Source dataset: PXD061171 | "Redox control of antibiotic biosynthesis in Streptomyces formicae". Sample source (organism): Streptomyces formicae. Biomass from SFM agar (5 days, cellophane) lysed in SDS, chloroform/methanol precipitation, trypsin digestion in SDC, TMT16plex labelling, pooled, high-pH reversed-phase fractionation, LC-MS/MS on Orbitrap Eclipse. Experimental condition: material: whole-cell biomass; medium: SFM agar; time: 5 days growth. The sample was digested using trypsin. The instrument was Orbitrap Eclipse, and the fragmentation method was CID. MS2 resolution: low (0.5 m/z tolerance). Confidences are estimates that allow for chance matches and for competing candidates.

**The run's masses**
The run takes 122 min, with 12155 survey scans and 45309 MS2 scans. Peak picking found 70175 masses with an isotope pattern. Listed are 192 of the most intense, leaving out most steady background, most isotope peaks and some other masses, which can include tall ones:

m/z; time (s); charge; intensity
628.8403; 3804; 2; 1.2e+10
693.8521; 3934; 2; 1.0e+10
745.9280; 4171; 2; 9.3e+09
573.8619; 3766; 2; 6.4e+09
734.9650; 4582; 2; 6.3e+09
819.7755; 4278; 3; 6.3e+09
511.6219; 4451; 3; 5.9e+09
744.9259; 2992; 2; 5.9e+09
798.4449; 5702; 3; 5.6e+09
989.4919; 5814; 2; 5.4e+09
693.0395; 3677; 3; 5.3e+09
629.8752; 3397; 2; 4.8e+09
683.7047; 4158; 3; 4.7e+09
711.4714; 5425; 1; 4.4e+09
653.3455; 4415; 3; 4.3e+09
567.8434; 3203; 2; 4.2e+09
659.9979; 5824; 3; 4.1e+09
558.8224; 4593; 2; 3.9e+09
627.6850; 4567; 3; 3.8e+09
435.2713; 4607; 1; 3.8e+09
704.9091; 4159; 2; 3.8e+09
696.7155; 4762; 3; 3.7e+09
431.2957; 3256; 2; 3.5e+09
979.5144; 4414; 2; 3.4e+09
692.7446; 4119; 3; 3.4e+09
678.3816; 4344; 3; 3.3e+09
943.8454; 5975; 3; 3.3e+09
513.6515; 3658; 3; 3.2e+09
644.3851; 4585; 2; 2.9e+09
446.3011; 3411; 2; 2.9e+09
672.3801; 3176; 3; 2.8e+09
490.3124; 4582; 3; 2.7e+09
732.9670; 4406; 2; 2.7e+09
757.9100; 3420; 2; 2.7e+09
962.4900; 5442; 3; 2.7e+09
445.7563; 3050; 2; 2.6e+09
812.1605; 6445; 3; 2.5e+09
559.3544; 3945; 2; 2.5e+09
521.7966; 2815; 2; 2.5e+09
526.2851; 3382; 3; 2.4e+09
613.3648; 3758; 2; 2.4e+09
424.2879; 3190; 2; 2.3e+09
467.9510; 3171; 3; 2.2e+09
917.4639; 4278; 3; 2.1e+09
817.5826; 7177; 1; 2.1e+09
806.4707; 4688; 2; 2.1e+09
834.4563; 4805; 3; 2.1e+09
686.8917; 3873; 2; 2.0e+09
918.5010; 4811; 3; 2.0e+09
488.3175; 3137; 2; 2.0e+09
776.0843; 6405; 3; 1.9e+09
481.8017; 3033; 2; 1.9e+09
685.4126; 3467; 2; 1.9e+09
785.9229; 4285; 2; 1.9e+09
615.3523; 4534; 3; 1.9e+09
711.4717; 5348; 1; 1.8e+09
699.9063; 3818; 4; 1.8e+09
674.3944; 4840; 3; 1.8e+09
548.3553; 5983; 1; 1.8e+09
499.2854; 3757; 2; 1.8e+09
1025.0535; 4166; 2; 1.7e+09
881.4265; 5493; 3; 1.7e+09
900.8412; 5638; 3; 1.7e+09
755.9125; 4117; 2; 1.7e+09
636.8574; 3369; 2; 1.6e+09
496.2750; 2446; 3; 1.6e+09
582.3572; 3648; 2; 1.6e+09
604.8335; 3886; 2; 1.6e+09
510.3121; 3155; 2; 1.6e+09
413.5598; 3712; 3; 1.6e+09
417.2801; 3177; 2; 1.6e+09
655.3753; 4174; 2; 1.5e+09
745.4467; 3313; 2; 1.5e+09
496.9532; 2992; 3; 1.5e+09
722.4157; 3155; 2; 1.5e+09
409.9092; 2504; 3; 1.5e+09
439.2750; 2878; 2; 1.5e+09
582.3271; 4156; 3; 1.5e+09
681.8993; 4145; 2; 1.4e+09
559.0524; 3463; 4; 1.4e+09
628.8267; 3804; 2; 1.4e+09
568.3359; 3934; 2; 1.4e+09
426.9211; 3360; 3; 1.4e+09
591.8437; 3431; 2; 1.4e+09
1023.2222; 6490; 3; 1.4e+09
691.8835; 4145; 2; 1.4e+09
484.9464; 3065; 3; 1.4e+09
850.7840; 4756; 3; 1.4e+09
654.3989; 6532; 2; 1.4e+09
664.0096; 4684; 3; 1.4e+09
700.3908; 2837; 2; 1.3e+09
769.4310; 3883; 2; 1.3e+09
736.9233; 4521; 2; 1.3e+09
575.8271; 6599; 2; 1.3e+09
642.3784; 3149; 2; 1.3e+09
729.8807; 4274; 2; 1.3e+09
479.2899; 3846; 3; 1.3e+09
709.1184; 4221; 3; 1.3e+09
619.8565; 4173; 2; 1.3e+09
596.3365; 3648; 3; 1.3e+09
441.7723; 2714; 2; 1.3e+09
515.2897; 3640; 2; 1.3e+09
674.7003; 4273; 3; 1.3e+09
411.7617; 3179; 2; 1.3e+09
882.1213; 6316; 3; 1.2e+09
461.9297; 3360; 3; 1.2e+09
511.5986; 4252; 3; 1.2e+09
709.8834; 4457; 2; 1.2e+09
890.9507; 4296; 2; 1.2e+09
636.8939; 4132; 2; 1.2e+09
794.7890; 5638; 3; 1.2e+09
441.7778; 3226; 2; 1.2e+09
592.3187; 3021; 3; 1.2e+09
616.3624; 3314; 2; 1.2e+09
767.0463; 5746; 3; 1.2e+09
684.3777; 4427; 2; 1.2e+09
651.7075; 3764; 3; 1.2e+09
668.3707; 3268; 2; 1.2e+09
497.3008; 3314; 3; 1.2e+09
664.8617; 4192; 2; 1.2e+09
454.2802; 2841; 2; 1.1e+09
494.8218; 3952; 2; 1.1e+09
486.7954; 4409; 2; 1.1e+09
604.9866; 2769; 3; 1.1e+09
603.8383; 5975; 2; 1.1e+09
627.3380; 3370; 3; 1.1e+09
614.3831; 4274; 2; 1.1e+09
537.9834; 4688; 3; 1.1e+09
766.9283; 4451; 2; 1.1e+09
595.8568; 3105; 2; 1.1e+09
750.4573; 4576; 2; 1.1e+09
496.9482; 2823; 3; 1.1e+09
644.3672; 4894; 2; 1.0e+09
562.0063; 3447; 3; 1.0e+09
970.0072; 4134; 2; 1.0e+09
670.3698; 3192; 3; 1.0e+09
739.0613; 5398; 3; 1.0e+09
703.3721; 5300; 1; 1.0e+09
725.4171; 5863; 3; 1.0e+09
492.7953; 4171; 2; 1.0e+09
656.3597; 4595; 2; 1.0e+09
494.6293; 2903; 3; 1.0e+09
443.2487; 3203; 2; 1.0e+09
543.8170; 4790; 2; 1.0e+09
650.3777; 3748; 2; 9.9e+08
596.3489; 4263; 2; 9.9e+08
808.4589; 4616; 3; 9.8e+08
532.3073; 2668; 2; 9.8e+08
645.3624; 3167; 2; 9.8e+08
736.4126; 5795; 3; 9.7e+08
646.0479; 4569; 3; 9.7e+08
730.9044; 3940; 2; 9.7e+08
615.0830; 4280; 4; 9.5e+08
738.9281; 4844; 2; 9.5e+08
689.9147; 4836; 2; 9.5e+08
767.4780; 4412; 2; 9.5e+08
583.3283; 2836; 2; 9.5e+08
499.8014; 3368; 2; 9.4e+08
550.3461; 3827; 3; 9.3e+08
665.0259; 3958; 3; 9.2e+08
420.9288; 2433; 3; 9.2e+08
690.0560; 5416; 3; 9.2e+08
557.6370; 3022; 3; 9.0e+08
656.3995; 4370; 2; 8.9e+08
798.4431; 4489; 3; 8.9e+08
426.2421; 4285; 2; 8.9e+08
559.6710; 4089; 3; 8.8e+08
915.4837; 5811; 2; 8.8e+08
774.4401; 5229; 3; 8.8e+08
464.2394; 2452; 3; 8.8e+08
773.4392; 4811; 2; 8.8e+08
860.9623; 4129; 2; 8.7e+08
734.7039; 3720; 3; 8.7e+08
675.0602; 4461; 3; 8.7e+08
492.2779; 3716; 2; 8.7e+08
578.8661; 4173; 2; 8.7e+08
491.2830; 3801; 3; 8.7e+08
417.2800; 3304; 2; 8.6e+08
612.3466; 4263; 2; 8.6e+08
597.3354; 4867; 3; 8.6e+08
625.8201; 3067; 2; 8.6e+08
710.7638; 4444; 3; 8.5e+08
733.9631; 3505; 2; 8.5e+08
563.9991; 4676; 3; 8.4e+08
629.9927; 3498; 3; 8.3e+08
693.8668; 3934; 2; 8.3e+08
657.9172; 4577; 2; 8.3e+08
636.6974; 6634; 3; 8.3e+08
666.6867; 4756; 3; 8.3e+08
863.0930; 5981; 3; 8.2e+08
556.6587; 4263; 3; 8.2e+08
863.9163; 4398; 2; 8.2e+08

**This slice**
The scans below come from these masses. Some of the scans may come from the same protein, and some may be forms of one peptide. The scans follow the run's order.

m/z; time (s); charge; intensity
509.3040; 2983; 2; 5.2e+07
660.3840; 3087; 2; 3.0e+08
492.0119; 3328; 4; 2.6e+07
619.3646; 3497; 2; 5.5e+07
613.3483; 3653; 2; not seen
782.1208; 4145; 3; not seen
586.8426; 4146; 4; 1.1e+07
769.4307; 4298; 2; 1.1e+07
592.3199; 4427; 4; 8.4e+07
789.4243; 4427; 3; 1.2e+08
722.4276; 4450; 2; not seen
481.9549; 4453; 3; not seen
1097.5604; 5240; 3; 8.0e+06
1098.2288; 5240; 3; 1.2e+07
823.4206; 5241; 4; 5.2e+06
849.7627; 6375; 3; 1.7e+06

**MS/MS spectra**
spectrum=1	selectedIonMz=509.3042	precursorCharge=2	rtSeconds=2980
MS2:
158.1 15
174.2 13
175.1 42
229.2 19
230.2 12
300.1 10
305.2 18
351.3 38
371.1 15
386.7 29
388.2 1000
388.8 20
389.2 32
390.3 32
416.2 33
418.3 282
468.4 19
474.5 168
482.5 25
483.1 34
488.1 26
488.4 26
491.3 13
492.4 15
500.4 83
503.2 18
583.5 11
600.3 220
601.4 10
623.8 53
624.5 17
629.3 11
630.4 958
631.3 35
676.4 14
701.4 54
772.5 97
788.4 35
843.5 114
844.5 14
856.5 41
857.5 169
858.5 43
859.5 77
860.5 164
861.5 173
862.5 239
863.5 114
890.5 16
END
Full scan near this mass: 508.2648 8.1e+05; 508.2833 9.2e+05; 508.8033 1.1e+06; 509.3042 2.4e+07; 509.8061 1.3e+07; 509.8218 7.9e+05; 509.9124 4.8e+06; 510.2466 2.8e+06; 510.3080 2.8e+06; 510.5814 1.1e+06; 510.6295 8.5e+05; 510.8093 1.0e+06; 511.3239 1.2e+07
Fragment annotation:
- y1, 175.1
- y4, 388.2
- y6, 600.3
- b1, 418.3
- b3, 630.4
- b4, 701.4
- b5, 772.5
- b6, 843.5
- precursor-H2O^2+, 500.4
- y6 13C, 601.4
- b3 13C, 631.3
- b6 13C, 844.5
First choice: (+304.21)-LPDAAAR
Confidence in the match: 0.99
Protein: Secreted protein (KY5_6591c, A0A291QIR5)

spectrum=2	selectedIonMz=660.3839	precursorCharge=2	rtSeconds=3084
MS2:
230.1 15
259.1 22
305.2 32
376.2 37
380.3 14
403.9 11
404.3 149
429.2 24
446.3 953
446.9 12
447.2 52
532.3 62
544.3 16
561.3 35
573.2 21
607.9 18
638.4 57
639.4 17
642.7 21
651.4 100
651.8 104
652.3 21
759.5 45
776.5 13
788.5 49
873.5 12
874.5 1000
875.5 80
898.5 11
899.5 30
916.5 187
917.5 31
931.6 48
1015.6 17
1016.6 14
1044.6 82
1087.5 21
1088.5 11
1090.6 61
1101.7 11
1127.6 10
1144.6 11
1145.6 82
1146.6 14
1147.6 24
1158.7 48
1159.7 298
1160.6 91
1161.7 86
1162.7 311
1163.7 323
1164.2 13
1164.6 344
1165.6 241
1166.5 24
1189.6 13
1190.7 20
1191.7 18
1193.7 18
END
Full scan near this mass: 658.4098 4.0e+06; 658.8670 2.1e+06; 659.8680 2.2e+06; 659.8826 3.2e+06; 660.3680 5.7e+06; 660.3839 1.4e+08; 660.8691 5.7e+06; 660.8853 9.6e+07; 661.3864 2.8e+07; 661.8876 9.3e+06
Fragment annotation:
- y4, 446.3
- y5, 561.3
- y7, 788.5
- y8, 916.5
- b1, 404.3
- b2, 532.3
- b4, 759.5
- b5, 874.5
- b6, 931.6
- b7, 1044.6
- b8, 1145.6
- y2-NH3, 259.1
- y4-NH3, 429.2
- y8-NH3, 899.5
- b8-H2O, 1127.6
- a1, 376.2
- precursor-H2O^2+, 651.4
- b5 13C, 875.5
- y8 13C, 917.5
- b8 13C, 1146.6
First choice: (+304.21)-VQQVDGITR
Confidence in the match: 0.99
Protein: Transcriptional regulator, AsnC family (KY5_5740c, A0A291QGR5)

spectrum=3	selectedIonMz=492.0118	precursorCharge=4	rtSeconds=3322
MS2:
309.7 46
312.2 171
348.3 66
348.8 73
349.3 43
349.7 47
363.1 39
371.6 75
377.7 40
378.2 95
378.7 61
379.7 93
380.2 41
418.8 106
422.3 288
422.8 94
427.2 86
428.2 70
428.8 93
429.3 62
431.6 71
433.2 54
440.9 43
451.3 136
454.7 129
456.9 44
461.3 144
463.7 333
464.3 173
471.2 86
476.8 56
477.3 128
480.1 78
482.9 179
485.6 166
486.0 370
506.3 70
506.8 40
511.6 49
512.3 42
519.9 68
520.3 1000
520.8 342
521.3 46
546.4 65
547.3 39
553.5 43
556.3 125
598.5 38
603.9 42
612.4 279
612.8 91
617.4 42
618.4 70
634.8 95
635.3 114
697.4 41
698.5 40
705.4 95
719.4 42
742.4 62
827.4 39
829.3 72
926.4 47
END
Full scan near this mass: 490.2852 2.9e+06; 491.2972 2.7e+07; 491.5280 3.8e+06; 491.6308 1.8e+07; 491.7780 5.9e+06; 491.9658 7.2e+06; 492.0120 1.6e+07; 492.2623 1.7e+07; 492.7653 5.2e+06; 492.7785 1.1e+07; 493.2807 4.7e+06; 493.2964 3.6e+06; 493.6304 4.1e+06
Fragment annotation:
- y2, 312.2
- y3, 427.2
- y4, 556.3
- y5, 742.4
- y6, 829.3
- y7, 926.4
- y7^2+, 463.7
- b5^2+, 422.3
- b7^2+, 520.3
- b9^2+, 612.4
- b10^2+, 705.4
- b12^2+, 827.4
First choice: (+304.21)-DRVPAPVPSWEDHR
Confidence in the match: 0.99
Protein: Isopenicillin N-epimerase (KY5_0714, A0A291Q2A3)

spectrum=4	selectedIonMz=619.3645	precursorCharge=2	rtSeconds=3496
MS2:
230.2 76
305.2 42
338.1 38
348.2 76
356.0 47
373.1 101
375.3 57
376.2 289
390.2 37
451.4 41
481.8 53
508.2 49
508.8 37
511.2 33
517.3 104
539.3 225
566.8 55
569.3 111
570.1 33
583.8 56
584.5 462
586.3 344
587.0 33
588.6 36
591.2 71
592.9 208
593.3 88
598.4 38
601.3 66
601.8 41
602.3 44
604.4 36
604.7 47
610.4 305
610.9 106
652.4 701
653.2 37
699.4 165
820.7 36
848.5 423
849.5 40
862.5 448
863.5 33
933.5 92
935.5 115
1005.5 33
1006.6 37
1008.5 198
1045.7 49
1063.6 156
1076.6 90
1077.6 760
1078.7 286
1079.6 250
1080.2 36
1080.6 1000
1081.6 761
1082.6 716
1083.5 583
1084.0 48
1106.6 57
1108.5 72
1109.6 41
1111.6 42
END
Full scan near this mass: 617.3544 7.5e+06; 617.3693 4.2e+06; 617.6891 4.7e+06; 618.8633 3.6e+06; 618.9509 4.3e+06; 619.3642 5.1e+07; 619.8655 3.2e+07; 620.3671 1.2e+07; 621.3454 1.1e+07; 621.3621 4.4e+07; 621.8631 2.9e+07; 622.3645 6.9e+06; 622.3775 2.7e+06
Fragment annotation:
- y3, 390.2
- y5, 586.3
- y6, 699.4
- y7, 862.5
- b1, 376.2
- b2, 539.3
- b3, 652.4
- b5, 848.5
- b6, 935.5
- b7, 1063.6
- y3-NH3, 373.1
- y5-NH3, 569.3
- b7-H2O, 1045.7
- a1, 348.2
- precursor-H2O^2+, 610.4
- b3 13C, 653.2
- b5 13C, 849.5
- y7 13C, 863.5
First choice: (+304.21)-AYLPVSQR
Confidence in the match: 0.99
Protein: DNA polymerase III epsilon subunit (KY5_2824, A0A291Q889)

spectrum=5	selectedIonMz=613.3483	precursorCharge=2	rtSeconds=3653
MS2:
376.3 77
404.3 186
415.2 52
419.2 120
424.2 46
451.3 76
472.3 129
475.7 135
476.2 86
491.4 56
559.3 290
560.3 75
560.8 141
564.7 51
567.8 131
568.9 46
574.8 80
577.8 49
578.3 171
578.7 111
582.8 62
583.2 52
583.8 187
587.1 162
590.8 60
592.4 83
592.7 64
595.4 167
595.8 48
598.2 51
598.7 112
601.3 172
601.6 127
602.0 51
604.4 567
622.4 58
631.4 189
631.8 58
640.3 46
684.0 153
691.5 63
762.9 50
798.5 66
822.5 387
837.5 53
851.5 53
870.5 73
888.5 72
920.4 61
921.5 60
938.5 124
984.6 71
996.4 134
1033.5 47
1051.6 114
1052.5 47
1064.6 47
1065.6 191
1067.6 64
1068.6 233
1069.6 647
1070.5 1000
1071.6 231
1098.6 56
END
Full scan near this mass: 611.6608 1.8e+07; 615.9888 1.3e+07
Fragment annotation:
- y5, 622.4
- y7, 822.5
- b1, 404.3
- b2, 491.4
- b4, 691.5
- b5, 851.5
- b6, 938.5
- b7, 1051.6
- b6-H2O, 920.4
- b7-H2O, 1033.5
- a1, 376.3
- b7 13C, 1052.5
First choice: (+304.21)-VSLSC(+57.02)SLR
Confidence in the match: 0.99
Protein: Secreted protein (KY5_6591c, A0A291QIR5)

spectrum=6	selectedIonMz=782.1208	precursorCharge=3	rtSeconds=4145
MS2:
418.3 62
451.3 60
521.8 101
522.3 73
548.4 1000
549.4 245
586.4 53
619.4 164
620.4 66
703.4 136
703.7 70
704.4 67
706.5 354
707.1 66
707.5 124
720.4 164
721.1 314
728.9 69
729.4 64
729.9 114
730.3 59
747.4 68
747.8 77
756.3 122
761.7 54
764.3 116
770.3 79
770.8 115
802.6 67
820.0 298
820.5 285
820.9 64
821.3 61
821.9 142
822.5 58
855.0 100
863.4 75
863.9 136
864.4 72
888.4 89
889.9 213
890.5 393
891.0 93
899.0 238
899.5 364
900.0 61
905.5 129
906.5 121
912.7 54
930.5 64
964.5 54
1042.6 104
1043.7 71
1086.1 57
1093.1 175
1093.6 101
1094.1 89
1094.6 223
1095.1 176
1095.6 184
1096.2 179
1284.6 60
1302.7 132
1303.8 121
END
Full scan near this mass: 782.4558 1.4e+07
Fragment annotation:
- y1, 451.3
- y2, 548.4
- y3, 619.4
- y4, 706.5
- y6, 905.5
- y7, 1042.6
- y7^2+, 521.8
- y13^2+, 821.9
- b1, 418.3
- b4, 703.4
- b5, 802.6
- b6, 930.5
- b10, 1302.7
- b11^2+, 720.4
- b13^2+, 820.0
- b14^2+, 863.9
- y6-NH3, 888.4
- b15-H2O^2+ or b15-NH3^2+, 890.5
- y2 13C, 549.4
- y3 13C, 620.4
- y7 13C, 1043.7
- b10 13C, 1303.8
First choice: (+304.21)-LLGDVQTGTLHQASAPK(+304.21)
Confidence in the match: 0.99
Protein: DNA polymerase III epsilon subunit (KY5_2824, A0A291Q889)

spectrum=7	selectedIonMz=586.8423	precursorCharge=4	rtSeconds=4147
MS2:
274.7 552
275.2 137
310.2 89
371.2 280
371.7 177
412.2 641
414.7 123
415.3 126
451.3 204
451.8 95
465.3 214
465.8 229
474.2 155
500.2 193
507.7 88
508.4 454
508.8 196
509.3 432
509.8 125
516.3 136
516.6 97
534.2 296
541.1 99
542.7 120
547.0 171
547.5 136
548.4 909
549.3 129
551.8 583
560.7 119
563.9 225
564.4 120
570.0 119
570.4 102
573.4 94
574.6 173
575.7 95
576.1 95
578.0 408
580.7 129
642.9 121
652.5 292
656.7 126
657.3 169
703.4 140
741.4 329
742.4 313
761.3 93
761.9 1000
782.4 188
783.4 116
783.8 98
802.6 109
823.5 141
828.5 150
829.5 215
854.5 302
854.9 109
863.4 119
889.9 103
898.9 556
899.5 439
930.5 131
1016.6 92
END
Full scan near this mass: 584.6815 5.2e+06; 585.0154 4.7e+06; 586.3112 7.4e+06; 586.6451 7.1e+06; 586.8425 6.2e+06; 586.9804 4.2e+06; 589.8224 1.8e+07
Same neutral mass as scan 6, at another charge and at about the same time. The peaks in common include that scan's b4, b5, b6, b14^2+, y1 and y2.
Fragment annotation:
- y1, 451.3
- y2, 548.4
- y2^2+, 274.7
- y10^2+, 657.3
- b4, 703.4
- b5, 802.6
- b6, 930.5
- b14^2+, 863.4
- b15^2+, 898.9
- b14-H2O^2+, 854.5
- y2 13C, 549.3
First choice: (+304.21)-LLGDVQTGTLHQASAPK(+304.21)
Confidence in the match: 0.99
Protein: DNA polymerase III epsilon subunit (KY5_2824, A0A291Q889)

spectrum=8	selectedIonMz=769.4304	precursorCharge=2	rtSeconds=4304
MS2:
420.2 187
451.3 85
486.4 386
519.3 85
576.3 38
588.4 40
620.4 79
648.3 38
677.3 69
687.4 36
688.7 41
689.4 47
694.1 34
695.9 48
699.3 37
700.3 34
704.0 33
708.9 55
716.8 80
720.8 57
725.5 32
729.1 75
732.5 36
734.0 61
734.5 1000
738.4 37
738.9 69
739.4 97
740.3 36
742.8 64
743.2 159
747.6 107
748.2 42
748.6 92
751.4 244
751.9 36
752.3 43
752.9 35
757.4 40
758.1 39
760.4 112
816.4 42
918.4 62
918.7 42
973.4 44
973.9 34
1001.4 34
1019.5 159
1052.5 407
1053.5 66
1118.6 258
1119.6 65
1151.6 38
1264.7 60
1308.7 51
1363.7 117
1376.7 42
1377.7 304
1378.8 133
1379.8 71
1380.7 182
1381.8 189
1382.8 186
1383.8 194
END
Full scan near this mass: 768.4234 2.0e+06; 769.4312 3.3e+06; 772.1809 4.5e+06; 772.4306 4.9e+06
Fragment annotation:
- y4, 486.4
- y9, 1019.5
- y10, 1118.6
- b1, 420.2
- b2, 519.3
- b3, 620.4
- b4, 677.3
- b7, 1052.5
- b8, 1151.6
- b9, 1264.7
- b10, 1363.7
- precursor-H2O^2+, 760.4
- b7 13C, 1053.5
- y10 13C, 1119.6
First choice: (+304.21)-DVTGPYDVIVR
Confidence in the match: 0.99
Protein: Transcriptional regulator, AsnC family (KY5_5740c, A0A291QGR5)

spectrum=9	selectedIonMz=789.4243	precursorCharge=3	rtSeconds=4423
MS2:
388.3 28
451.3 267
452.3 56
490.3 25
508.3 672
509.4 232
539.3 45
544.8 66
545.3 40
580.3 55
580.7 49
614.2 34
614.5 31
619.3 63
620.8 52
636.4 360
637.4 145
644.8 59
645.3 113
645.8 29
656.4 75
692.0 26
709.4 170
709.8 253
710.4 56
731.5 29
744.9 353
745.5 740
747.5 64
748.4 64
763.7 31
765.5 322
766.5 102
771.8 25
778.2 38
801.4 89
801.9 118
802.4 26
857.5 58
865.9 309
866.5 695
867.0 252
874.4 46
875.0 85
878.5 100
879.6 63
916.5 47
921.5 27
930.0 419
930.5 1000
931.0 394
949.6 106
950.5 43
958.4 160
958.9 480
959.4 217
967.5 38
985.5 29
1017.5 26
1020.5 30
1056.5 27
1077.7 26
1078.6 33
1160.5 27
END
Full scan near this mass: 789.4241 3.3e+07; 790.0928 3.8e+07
Fragment annotation:
- y1, 451.3
- y2, 508.3
- y3, 636.4
- y4, 765.5
- y5, 878.5
- y6, 949.6
- y7, 1078.6
- b7, 1017.5
- b8^2+, 544.8
- b9^2+, 580.3
- b10^2+, 645.3
- b11^2+, 709.8
- b12^2+, 744.9
- b14^2+, 865.9
- b15^2+, 930.5
- b16^2+, 958.9
- y2-H2O, 490.3
- b13^2+ or y13-H2O^2+, 801.4
- y1 13C, 452.3
- y3 13C, 637.4
- y4 13C, 766.5
- y5 13C, 879.6
- y6 13C, 950.5
First choice: (+304.21)-HSFAAAQAAEEALEQGK(+304.21)
Confidence in the match: 0.99
Protein: Protein-disulfide isomerase (KY5_1329, A0A291Q4B7)

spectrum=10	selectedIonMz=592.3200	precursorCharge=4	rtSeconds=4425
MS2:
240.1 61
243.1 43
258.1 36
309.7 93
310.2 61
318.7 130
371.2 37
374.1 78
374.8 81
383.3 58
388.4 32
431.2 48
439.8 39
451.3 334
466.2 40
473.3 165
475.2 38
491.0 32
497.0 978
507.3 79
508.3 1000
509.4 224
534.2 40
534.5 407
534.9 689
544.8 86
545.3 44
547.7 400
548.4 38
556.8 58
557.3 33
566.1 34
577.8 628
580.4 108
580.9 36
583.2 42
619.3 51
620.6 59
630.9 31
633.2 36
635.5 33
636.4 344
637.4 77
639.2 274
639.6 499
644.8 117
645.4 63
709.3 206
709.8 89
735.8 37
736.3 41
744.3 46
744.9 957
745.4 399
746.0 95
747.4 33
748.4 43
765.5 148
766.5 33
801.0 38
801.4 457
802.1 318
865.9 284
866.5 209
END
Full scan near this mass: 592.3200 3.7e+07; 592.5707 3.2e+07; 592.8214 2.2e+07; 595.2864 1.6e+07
The same neutral mass as scan 9, in a different charge state and at about the same time. The peaks in common include that scan's b10^2+, b11^2+, b12^2+, b14^2+, y1, y2, y3 and y4.
Fragment annotation:
- y1, 451.3
- y2, 508.3
- y3, 636.4
- y3^2+, 318.7
- y4, 765.5
- y9^2+, 639.6
- b8^2+, 544.8
- b9^2+, 580.4
- b10^2+, 644.8
- b11^2+, 709.3
- b12^2+, 744.9
- b13^2+, 801.4
- b14^2+, 865.9
- y4-NH3, 748.4
- y3 13C, 637.4
- y4 13C, 766.5
First choice: (+304.21)-HSFAAAQAAEEALEQGK(+304.21)
Confidence in the match: 0.99
Protein: Protein-disulfide isomerase (KY5_1329, A0A291Q4B7)

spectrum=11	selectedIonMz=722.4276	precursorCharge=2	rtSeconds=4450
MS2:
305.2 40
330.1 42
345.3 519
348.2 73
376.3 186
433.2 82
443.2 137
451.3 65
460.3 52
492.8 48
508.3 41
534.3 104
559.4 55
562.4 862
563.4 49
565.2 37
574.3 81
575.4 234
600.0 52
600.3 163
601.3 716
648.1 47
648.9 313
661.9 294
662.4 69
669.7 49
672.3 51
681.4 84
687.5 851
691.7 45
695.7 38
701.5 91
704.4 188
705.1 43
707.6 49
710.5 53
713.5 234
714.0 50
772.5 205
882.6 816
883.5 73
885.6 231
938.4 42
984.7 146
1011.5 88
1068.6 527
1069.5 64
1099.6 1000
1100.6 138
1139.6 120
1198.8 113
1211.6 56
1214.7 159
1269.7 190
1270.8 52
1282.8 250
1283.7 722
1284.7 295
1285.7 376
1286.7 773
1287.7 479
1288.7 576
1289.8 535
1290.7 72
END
Fragment annotation:
- y3, 345.3
- y4, 460.3
- y5, 559.4
- y6, 672.3
- y8, 882.6
- y9, 1011.5
- y10, 1068.6
- b1, 376.3
- b2, 433.2
- b3, 562.4
- b5, 772.5
- b6, 885.6
- b7, 984.7
- b8, 1099.6
- b9, 1198.8
- b10, 1269.7
- y4-NH3, 443.2
- a1, 348.2
- a3, 534.3
- precursor-H2O^2+, 713.5
- b3 13C, 563.4
- y8 13C, 883.5
- y10 13C, 1069.5
- b8 13C, 1100.6
- b10 13C, 1270.8
First choice: (+304.21)-AGEPLLVDVAR
Confidence in the match: 0.99
Protein: Protein-disulfide isomerase (KY5_1329, A0A291Q4B7)

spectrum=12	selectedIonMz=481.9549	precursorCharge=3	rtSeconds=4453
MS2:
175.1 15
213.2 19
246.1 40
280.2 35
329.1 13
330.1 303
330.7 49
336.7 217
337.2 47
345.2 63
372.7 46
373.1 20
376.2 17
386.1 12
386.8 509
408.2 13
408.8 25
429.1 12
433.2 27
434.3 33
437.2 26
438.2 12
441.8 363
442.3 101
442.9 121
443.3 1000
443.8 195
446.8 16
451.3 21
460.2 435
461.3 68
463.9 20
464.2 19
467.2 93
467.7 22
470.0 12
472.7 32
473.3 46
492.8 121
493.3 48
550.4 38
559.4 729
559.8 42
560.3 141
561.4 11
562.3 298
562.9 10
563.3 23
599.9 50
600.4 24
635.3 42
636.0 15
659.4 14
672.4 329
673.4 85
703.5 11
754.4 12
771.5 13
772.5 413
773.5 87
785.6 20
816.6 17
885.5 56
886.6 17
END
Same neutral mass as scan 11, in a different charge state and at about the same time. Recurring here: that scan's b2, b3, b5, b6, y3, y4, y5 and y6.
Fragment annotation:
- y2, 246.1
- y3, 345.2
- y4, 460.2
- y5, 559.4
- y5^2+, 280.2
- y6, 672.4
- y6^2+, 336.7
- y8^2+, 441.8
- b2, 433.2
- b3, 562.3
- b5, 772.5
- b5^2+, 386.8
- b6, 885.5
- b6^2+, 443.3
- b7^2+, 492.8
- b8^2+, 550.4
- b9^2+, 599.9
- b10^2+, 635.3
- b6-H2O^2+, 434.3
- y4 13C, 461.3
- y6 13C, 673.4
- b5 13C, 773.5
- b6 13C, 886.6
First choice: (+304.21)-AGEPLLVDVAR
Confidence in the match: 0.99
Protein: Protein-disulfide isomerase (KY5_1329, A0A291Q4B7)

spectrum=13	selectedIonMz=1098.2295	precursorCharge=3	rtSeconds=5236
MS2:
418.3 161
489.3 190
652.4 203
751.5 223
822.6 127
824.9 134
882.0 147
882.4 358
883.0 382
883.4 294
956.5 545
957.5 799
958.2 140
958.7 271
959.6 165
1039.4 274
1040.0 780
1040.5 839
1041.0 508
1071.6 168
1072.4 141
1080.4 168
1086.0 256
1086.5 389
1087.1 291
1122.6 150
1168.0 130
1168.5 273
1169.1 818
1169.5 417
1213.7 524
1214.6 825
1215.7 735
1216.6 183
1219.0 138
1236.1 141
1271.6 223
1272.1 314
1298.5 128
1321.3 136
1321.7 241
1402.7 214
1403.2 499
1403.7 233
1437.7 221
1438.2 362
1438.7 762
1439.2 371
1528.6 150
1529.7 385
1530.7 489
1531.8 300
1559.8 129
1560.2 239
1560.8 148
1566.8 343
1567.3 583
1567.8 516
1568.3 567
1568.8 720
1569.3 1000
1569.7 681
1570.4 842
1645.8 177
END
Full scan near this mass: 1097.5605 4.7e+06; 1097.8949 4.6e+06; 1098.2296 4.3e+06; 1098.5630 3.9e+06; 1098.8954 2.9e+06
Fragment annotation:
- y8, 956.5
- y9, 1071.6
- y11, 1213.7
- y14, 1528.6
- y17^2+, 958.2
- y20^2+, 1086.0
- b1, 418.3
- b2, 489.3
- b3, 652.4
- b4, 751.5
- b13^2+, 824.9
- b14^2+, 882.4
- b17^2+, 1040.0
- b20^2+, 1168.5
- b24^2+, 1403.2
- b5 or y15^2+, 822.6
- y9 13C, 1072.4
First choice: (+304.21)-LAYVASPDAALRDDAEDAADVC(+57.02)PLQAIR as its M+2 isotope
Confidence in the match: 0.90
Protein: Ferredoxin (KY5_2587c, A0A291Q7Y2)

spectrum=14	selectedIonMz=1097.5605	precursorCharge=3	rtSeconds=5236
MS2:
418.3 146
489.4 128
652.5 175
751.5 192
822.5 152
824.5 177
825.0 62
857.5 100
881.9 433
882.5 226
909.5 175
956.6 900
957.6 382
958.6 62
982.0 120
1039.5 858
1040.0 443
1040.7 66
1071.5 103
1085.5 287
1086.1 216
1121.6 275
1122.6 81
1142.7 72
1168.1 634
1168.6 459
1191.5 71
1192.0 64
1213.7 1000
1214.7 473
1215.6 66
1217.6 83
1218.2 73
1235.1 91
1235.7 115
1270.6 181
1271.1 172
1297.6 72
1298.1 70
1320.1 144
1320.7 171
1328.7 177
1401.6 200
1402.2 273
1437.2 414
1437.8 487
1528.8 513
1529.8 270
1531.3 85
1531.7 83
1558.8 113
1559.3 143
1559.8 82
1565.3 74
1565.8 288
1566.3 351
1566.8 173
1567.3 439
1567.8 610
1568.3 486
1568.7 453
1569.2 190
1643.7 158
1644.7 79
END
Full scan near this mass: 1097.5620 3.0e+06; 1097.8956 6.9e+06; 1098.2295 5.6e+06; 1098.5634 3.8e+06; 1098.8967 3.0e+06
Fragment annotation:
- y7, 857.5
- y8, 956.6
- y9, 1071.5
- y10, 1142.7
- y11, 1213.7
- y12, 1328.7
- y14, 1528.8
- y15, 1643.7
- y20^2+, 1085.5
- y22^2+, 1191.5
- y23^2+, 1235.1
- y24^2+, 1270.6
- y25^2+, 1320.1
- y26^2+, 1401.6
- y27^2+, 1437.2
- b1, 418.3
- b2, 489.4
- b3, 652.5
- b4, 751.5
- b6, 909.5
- b8, 1121.6
- b13^2+, 824.5
- b14^2+, 881.9
- b16^2+, 982.0
- b17^2+, 1039.5
- b20^2+, 1168.1
- b21^2+, 1217.6
- b22^2+, 1297.6
- b27^2+, 1559.3
- b5 or y15^2+, 822.5
- y8 13C, 957.6
- b8 13C, 1122.6
- y11 13C, 1214.7
- y14 13C, 1529.8
- y15 13C, 1644.7
First choice: (+304.21)-LAYVASPDAALRDDAEDAADVC(+57.02)PLQAIR
Confidence in the match: 0.99
Protein: Ferredoxin (KY5_2587c, A0A291Q7Y2)

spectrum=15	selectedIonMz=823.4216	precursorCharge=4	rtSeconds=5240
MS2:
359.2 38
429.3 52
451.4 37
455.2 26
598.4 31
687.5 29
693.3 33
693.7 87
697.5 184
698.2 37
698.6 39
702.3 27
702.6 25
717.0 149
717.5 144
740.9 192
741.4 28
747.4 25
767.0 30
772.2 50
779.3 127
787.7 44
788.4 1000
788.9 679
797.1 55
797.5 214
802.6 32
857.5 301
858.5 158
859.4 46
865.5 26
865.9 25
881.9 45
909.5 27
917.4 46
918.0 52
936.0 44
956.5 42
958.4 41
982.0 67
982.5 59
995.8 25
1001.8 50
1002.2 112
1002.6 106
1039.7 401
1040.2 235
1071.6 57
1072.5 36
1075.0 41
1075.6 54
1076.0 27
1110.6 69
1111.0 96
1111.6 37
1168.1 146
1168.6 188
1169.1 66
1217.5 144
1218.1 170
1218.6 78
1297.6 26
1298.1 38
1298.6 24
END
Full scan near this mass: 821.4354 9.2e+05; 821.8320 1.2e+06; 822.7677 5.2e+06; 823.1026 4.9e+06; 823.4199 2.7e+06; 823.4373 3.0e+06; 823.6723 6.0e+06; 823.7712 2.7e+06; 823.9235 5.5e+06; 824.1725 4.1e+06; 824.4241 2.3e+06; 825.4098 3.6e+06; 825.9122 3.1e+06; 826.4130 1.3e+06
Same neutral mass as scan 14, in a different charge state and at about the same time. Shared peaks include that scan's b6, b16^2+, b17^2+, b21^2+, y7, y8 and y9.
Fragment annotation:
- y3, 359.2
- y6, 697.5
- y7, 857.5
- y8, 956.5
- y9, 1071.6
- b6, 909.5
- b16^2+, 982.0
- b17^2+, 1039.7
- b19^2+, 1111.0
- b20^2+, 1168.6
- b21^2+, 1218.1
- y22-H2O^3+, 788.9
- y7 13C, 858.5
- y9 13C, 1072.5
First choice: (+304.21)-LAYVASPDAALRDDAEDAADVC(+57.02)PLQAIR
Confidence in the match: 0.90
Protein: Ferredoxin (KY5_2587c, A0A291Q7Y2)

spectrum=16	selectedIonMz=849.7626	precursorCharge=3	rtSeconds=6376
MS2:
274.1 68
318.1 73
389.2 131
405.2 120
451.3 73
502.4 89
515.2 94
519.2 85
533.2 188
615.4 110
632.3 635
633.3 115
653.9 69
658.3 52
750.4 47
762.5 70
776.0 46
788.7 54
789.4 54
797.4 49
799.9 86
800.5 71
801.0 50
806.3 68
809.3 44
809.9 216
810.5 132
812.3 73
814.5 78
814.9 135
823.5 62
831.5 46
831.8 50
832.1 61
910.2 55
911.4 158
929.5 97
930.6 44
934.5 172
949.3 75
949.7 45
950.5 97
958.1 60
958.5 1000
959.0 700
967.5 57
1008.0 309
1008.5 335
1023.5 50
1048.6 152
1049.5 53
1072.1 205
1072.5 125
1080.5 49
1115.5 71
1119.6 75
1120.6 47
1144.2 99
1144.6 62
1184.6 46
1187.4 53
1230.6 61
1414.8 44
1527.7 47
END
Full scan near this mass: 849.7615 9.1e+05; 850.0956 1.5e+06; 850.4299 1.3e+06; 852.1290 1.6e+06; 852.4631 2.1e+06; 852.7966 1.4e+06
Fragment annotation:
- y2, 274.1
- y3, 389.2
- y4, 502.4
- y5, 615.4
- y6, 762.5
- y8, 934.5
- y9, 1048.6
- y10, 1119.6
- y15^2+, 809.9
- y17^2+, 910.2
- y18^2+, 958.5
- y19^2+, 1008.0
- y20^2+, 1072.1
- y21^2+, 1115.5
- y22^2+, 1144.2
- b3, 318.1
- b4, 405.2
- b5, 533.2
- b6, 632.3
- b9, 929.5
- b13^2+, 658.3
- b15^2+, 750.4
- b20^2+, 1023.5
- y18-H2O^2+, 949.7
- b5-H2O, 515.2
- b8-H2O, 812.3
- b9-H2O, 911.4
- b19-H2O^2+, 958.1
- b6 13C, 633.3
- b9 13C, 930.6
- y9 13C, 1049.5
- y10 13C, 1120.6
First choice: (+42.01)-AFGSQVPTVGVDDLANGDFLLDVR
Confidence in the match: 0.99
Protein: Rhodanese domain-containing protein (KY5_4106, A0A291QCB9)

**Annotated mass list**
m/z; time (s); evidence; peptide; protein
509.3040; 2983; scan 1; (+304.21)-LPDAAAR; Secreted protein (A0A291QIR5)
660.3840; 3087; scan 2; (+304.21)-VQQVDGITR; Transcriptional regulator, AsnC family (A0A291QGR5)
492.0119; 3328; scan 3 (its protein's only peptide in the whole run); (+304.21)-DRVPAPVPSWEDHR; Isopenicillin N-epimerase (A0A291Q2A3) (rests on one peptide)
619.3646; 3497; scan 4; (+304.21)-AYLPVSQR; DNA polymerase III epsilon subunit (A0A291Q889)
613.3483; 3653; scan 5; (+304.21)-VSLSC(+57.02)SLR; Secreted protein (A0A291QIR5)
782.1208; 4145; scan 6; (+304.21)-LLGDVQTGTLHQASAPK(+304.21); DNA polymerase III epsilon subunit (A0A291Q889)
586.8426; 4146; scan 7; (+304.21)-LLGDVQTGTLHQASAPK(+304.21); DNA polymerase III epsilon subunit (A0A291Q889)
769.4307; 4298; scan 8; (+304.21)-DVTGPYDVIVR; Transcriptional regulator, AsnC family (A0A291QGR5)
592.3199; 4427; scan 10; (+304.21)-HSFAAAQAAEEALEQGK(+304.21); Protein-disulfide isomerase (A0A291Q4B7)
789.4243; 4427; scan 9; (+304.21)-HSFAAAQAAEEALEQGK(+304.21); Protein-disulfide isomerase (A0A291Q4B7)
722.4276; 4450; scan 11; (+304.21)-AGEPLLVDVAR; Protein-disulfide isomerase (A0A291Q4B7)
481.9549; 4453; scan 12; (+304.21)-AGEPLLVDVAR; Protein-disulfide isomerase (A0A291Q4B7)
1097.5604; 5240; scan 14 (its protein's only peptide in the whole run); (+304.21)-LAYVASPDAALRDDAEDAADVC(+57.02)PLQAIR; Ferredoxin (A0A291Q7Y2) (rests on one peptide)
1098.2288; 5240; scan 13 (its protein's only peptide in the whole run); (+304.21)-LAYVASPDAALRDDAEDAADVC(+57.02)PLQAIR as its M+2 isotope; Ferredoxin (A0A291Q7Y2) (rests on one peptide)
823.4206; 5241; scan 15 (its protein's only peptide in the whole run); (+304.21)-LAYVASPDAALRDDAEDAADVC(+57.02)PLQAIR; Ferredoxin (A0A291Q7Y2) (rests on one peptide)
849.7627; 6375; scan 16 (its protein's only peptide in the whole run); (+42.01)-AFGSQVPTVGVDDLANGDFLLDVR; Rhodanese domain-containing protein (A0A291QCB9) (rests on one peptide)

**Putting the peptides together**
- Scans 1 and 5: 2 peptides of Secreted protein (KY5_6591c, A0A291QIR5). These scans cover residues 90-96 and 132-139 of its 264 residues.
- Scans 2 and 8: 2 peptides of Transcriptional regulator, AsnC family (KY5_5740c, A0A291QGR5). These scans cover residues 33-43 and 60-68 of its 77 residues.
- Scans 4, 6 and 7: 2 peptides of DNA polymerase III epsilon subunit (KY5_2824, A0A291Q889). These scans cover residues 122-129 and 298-314 of its 650 residues.
- Scans 9, 10, 11 and 12: 2 peptides of Protein-disulfide isomerase (KY5_1329, A0A291Q4B7). These scans cover residues 55-71 and 89-99 of its 170 residues.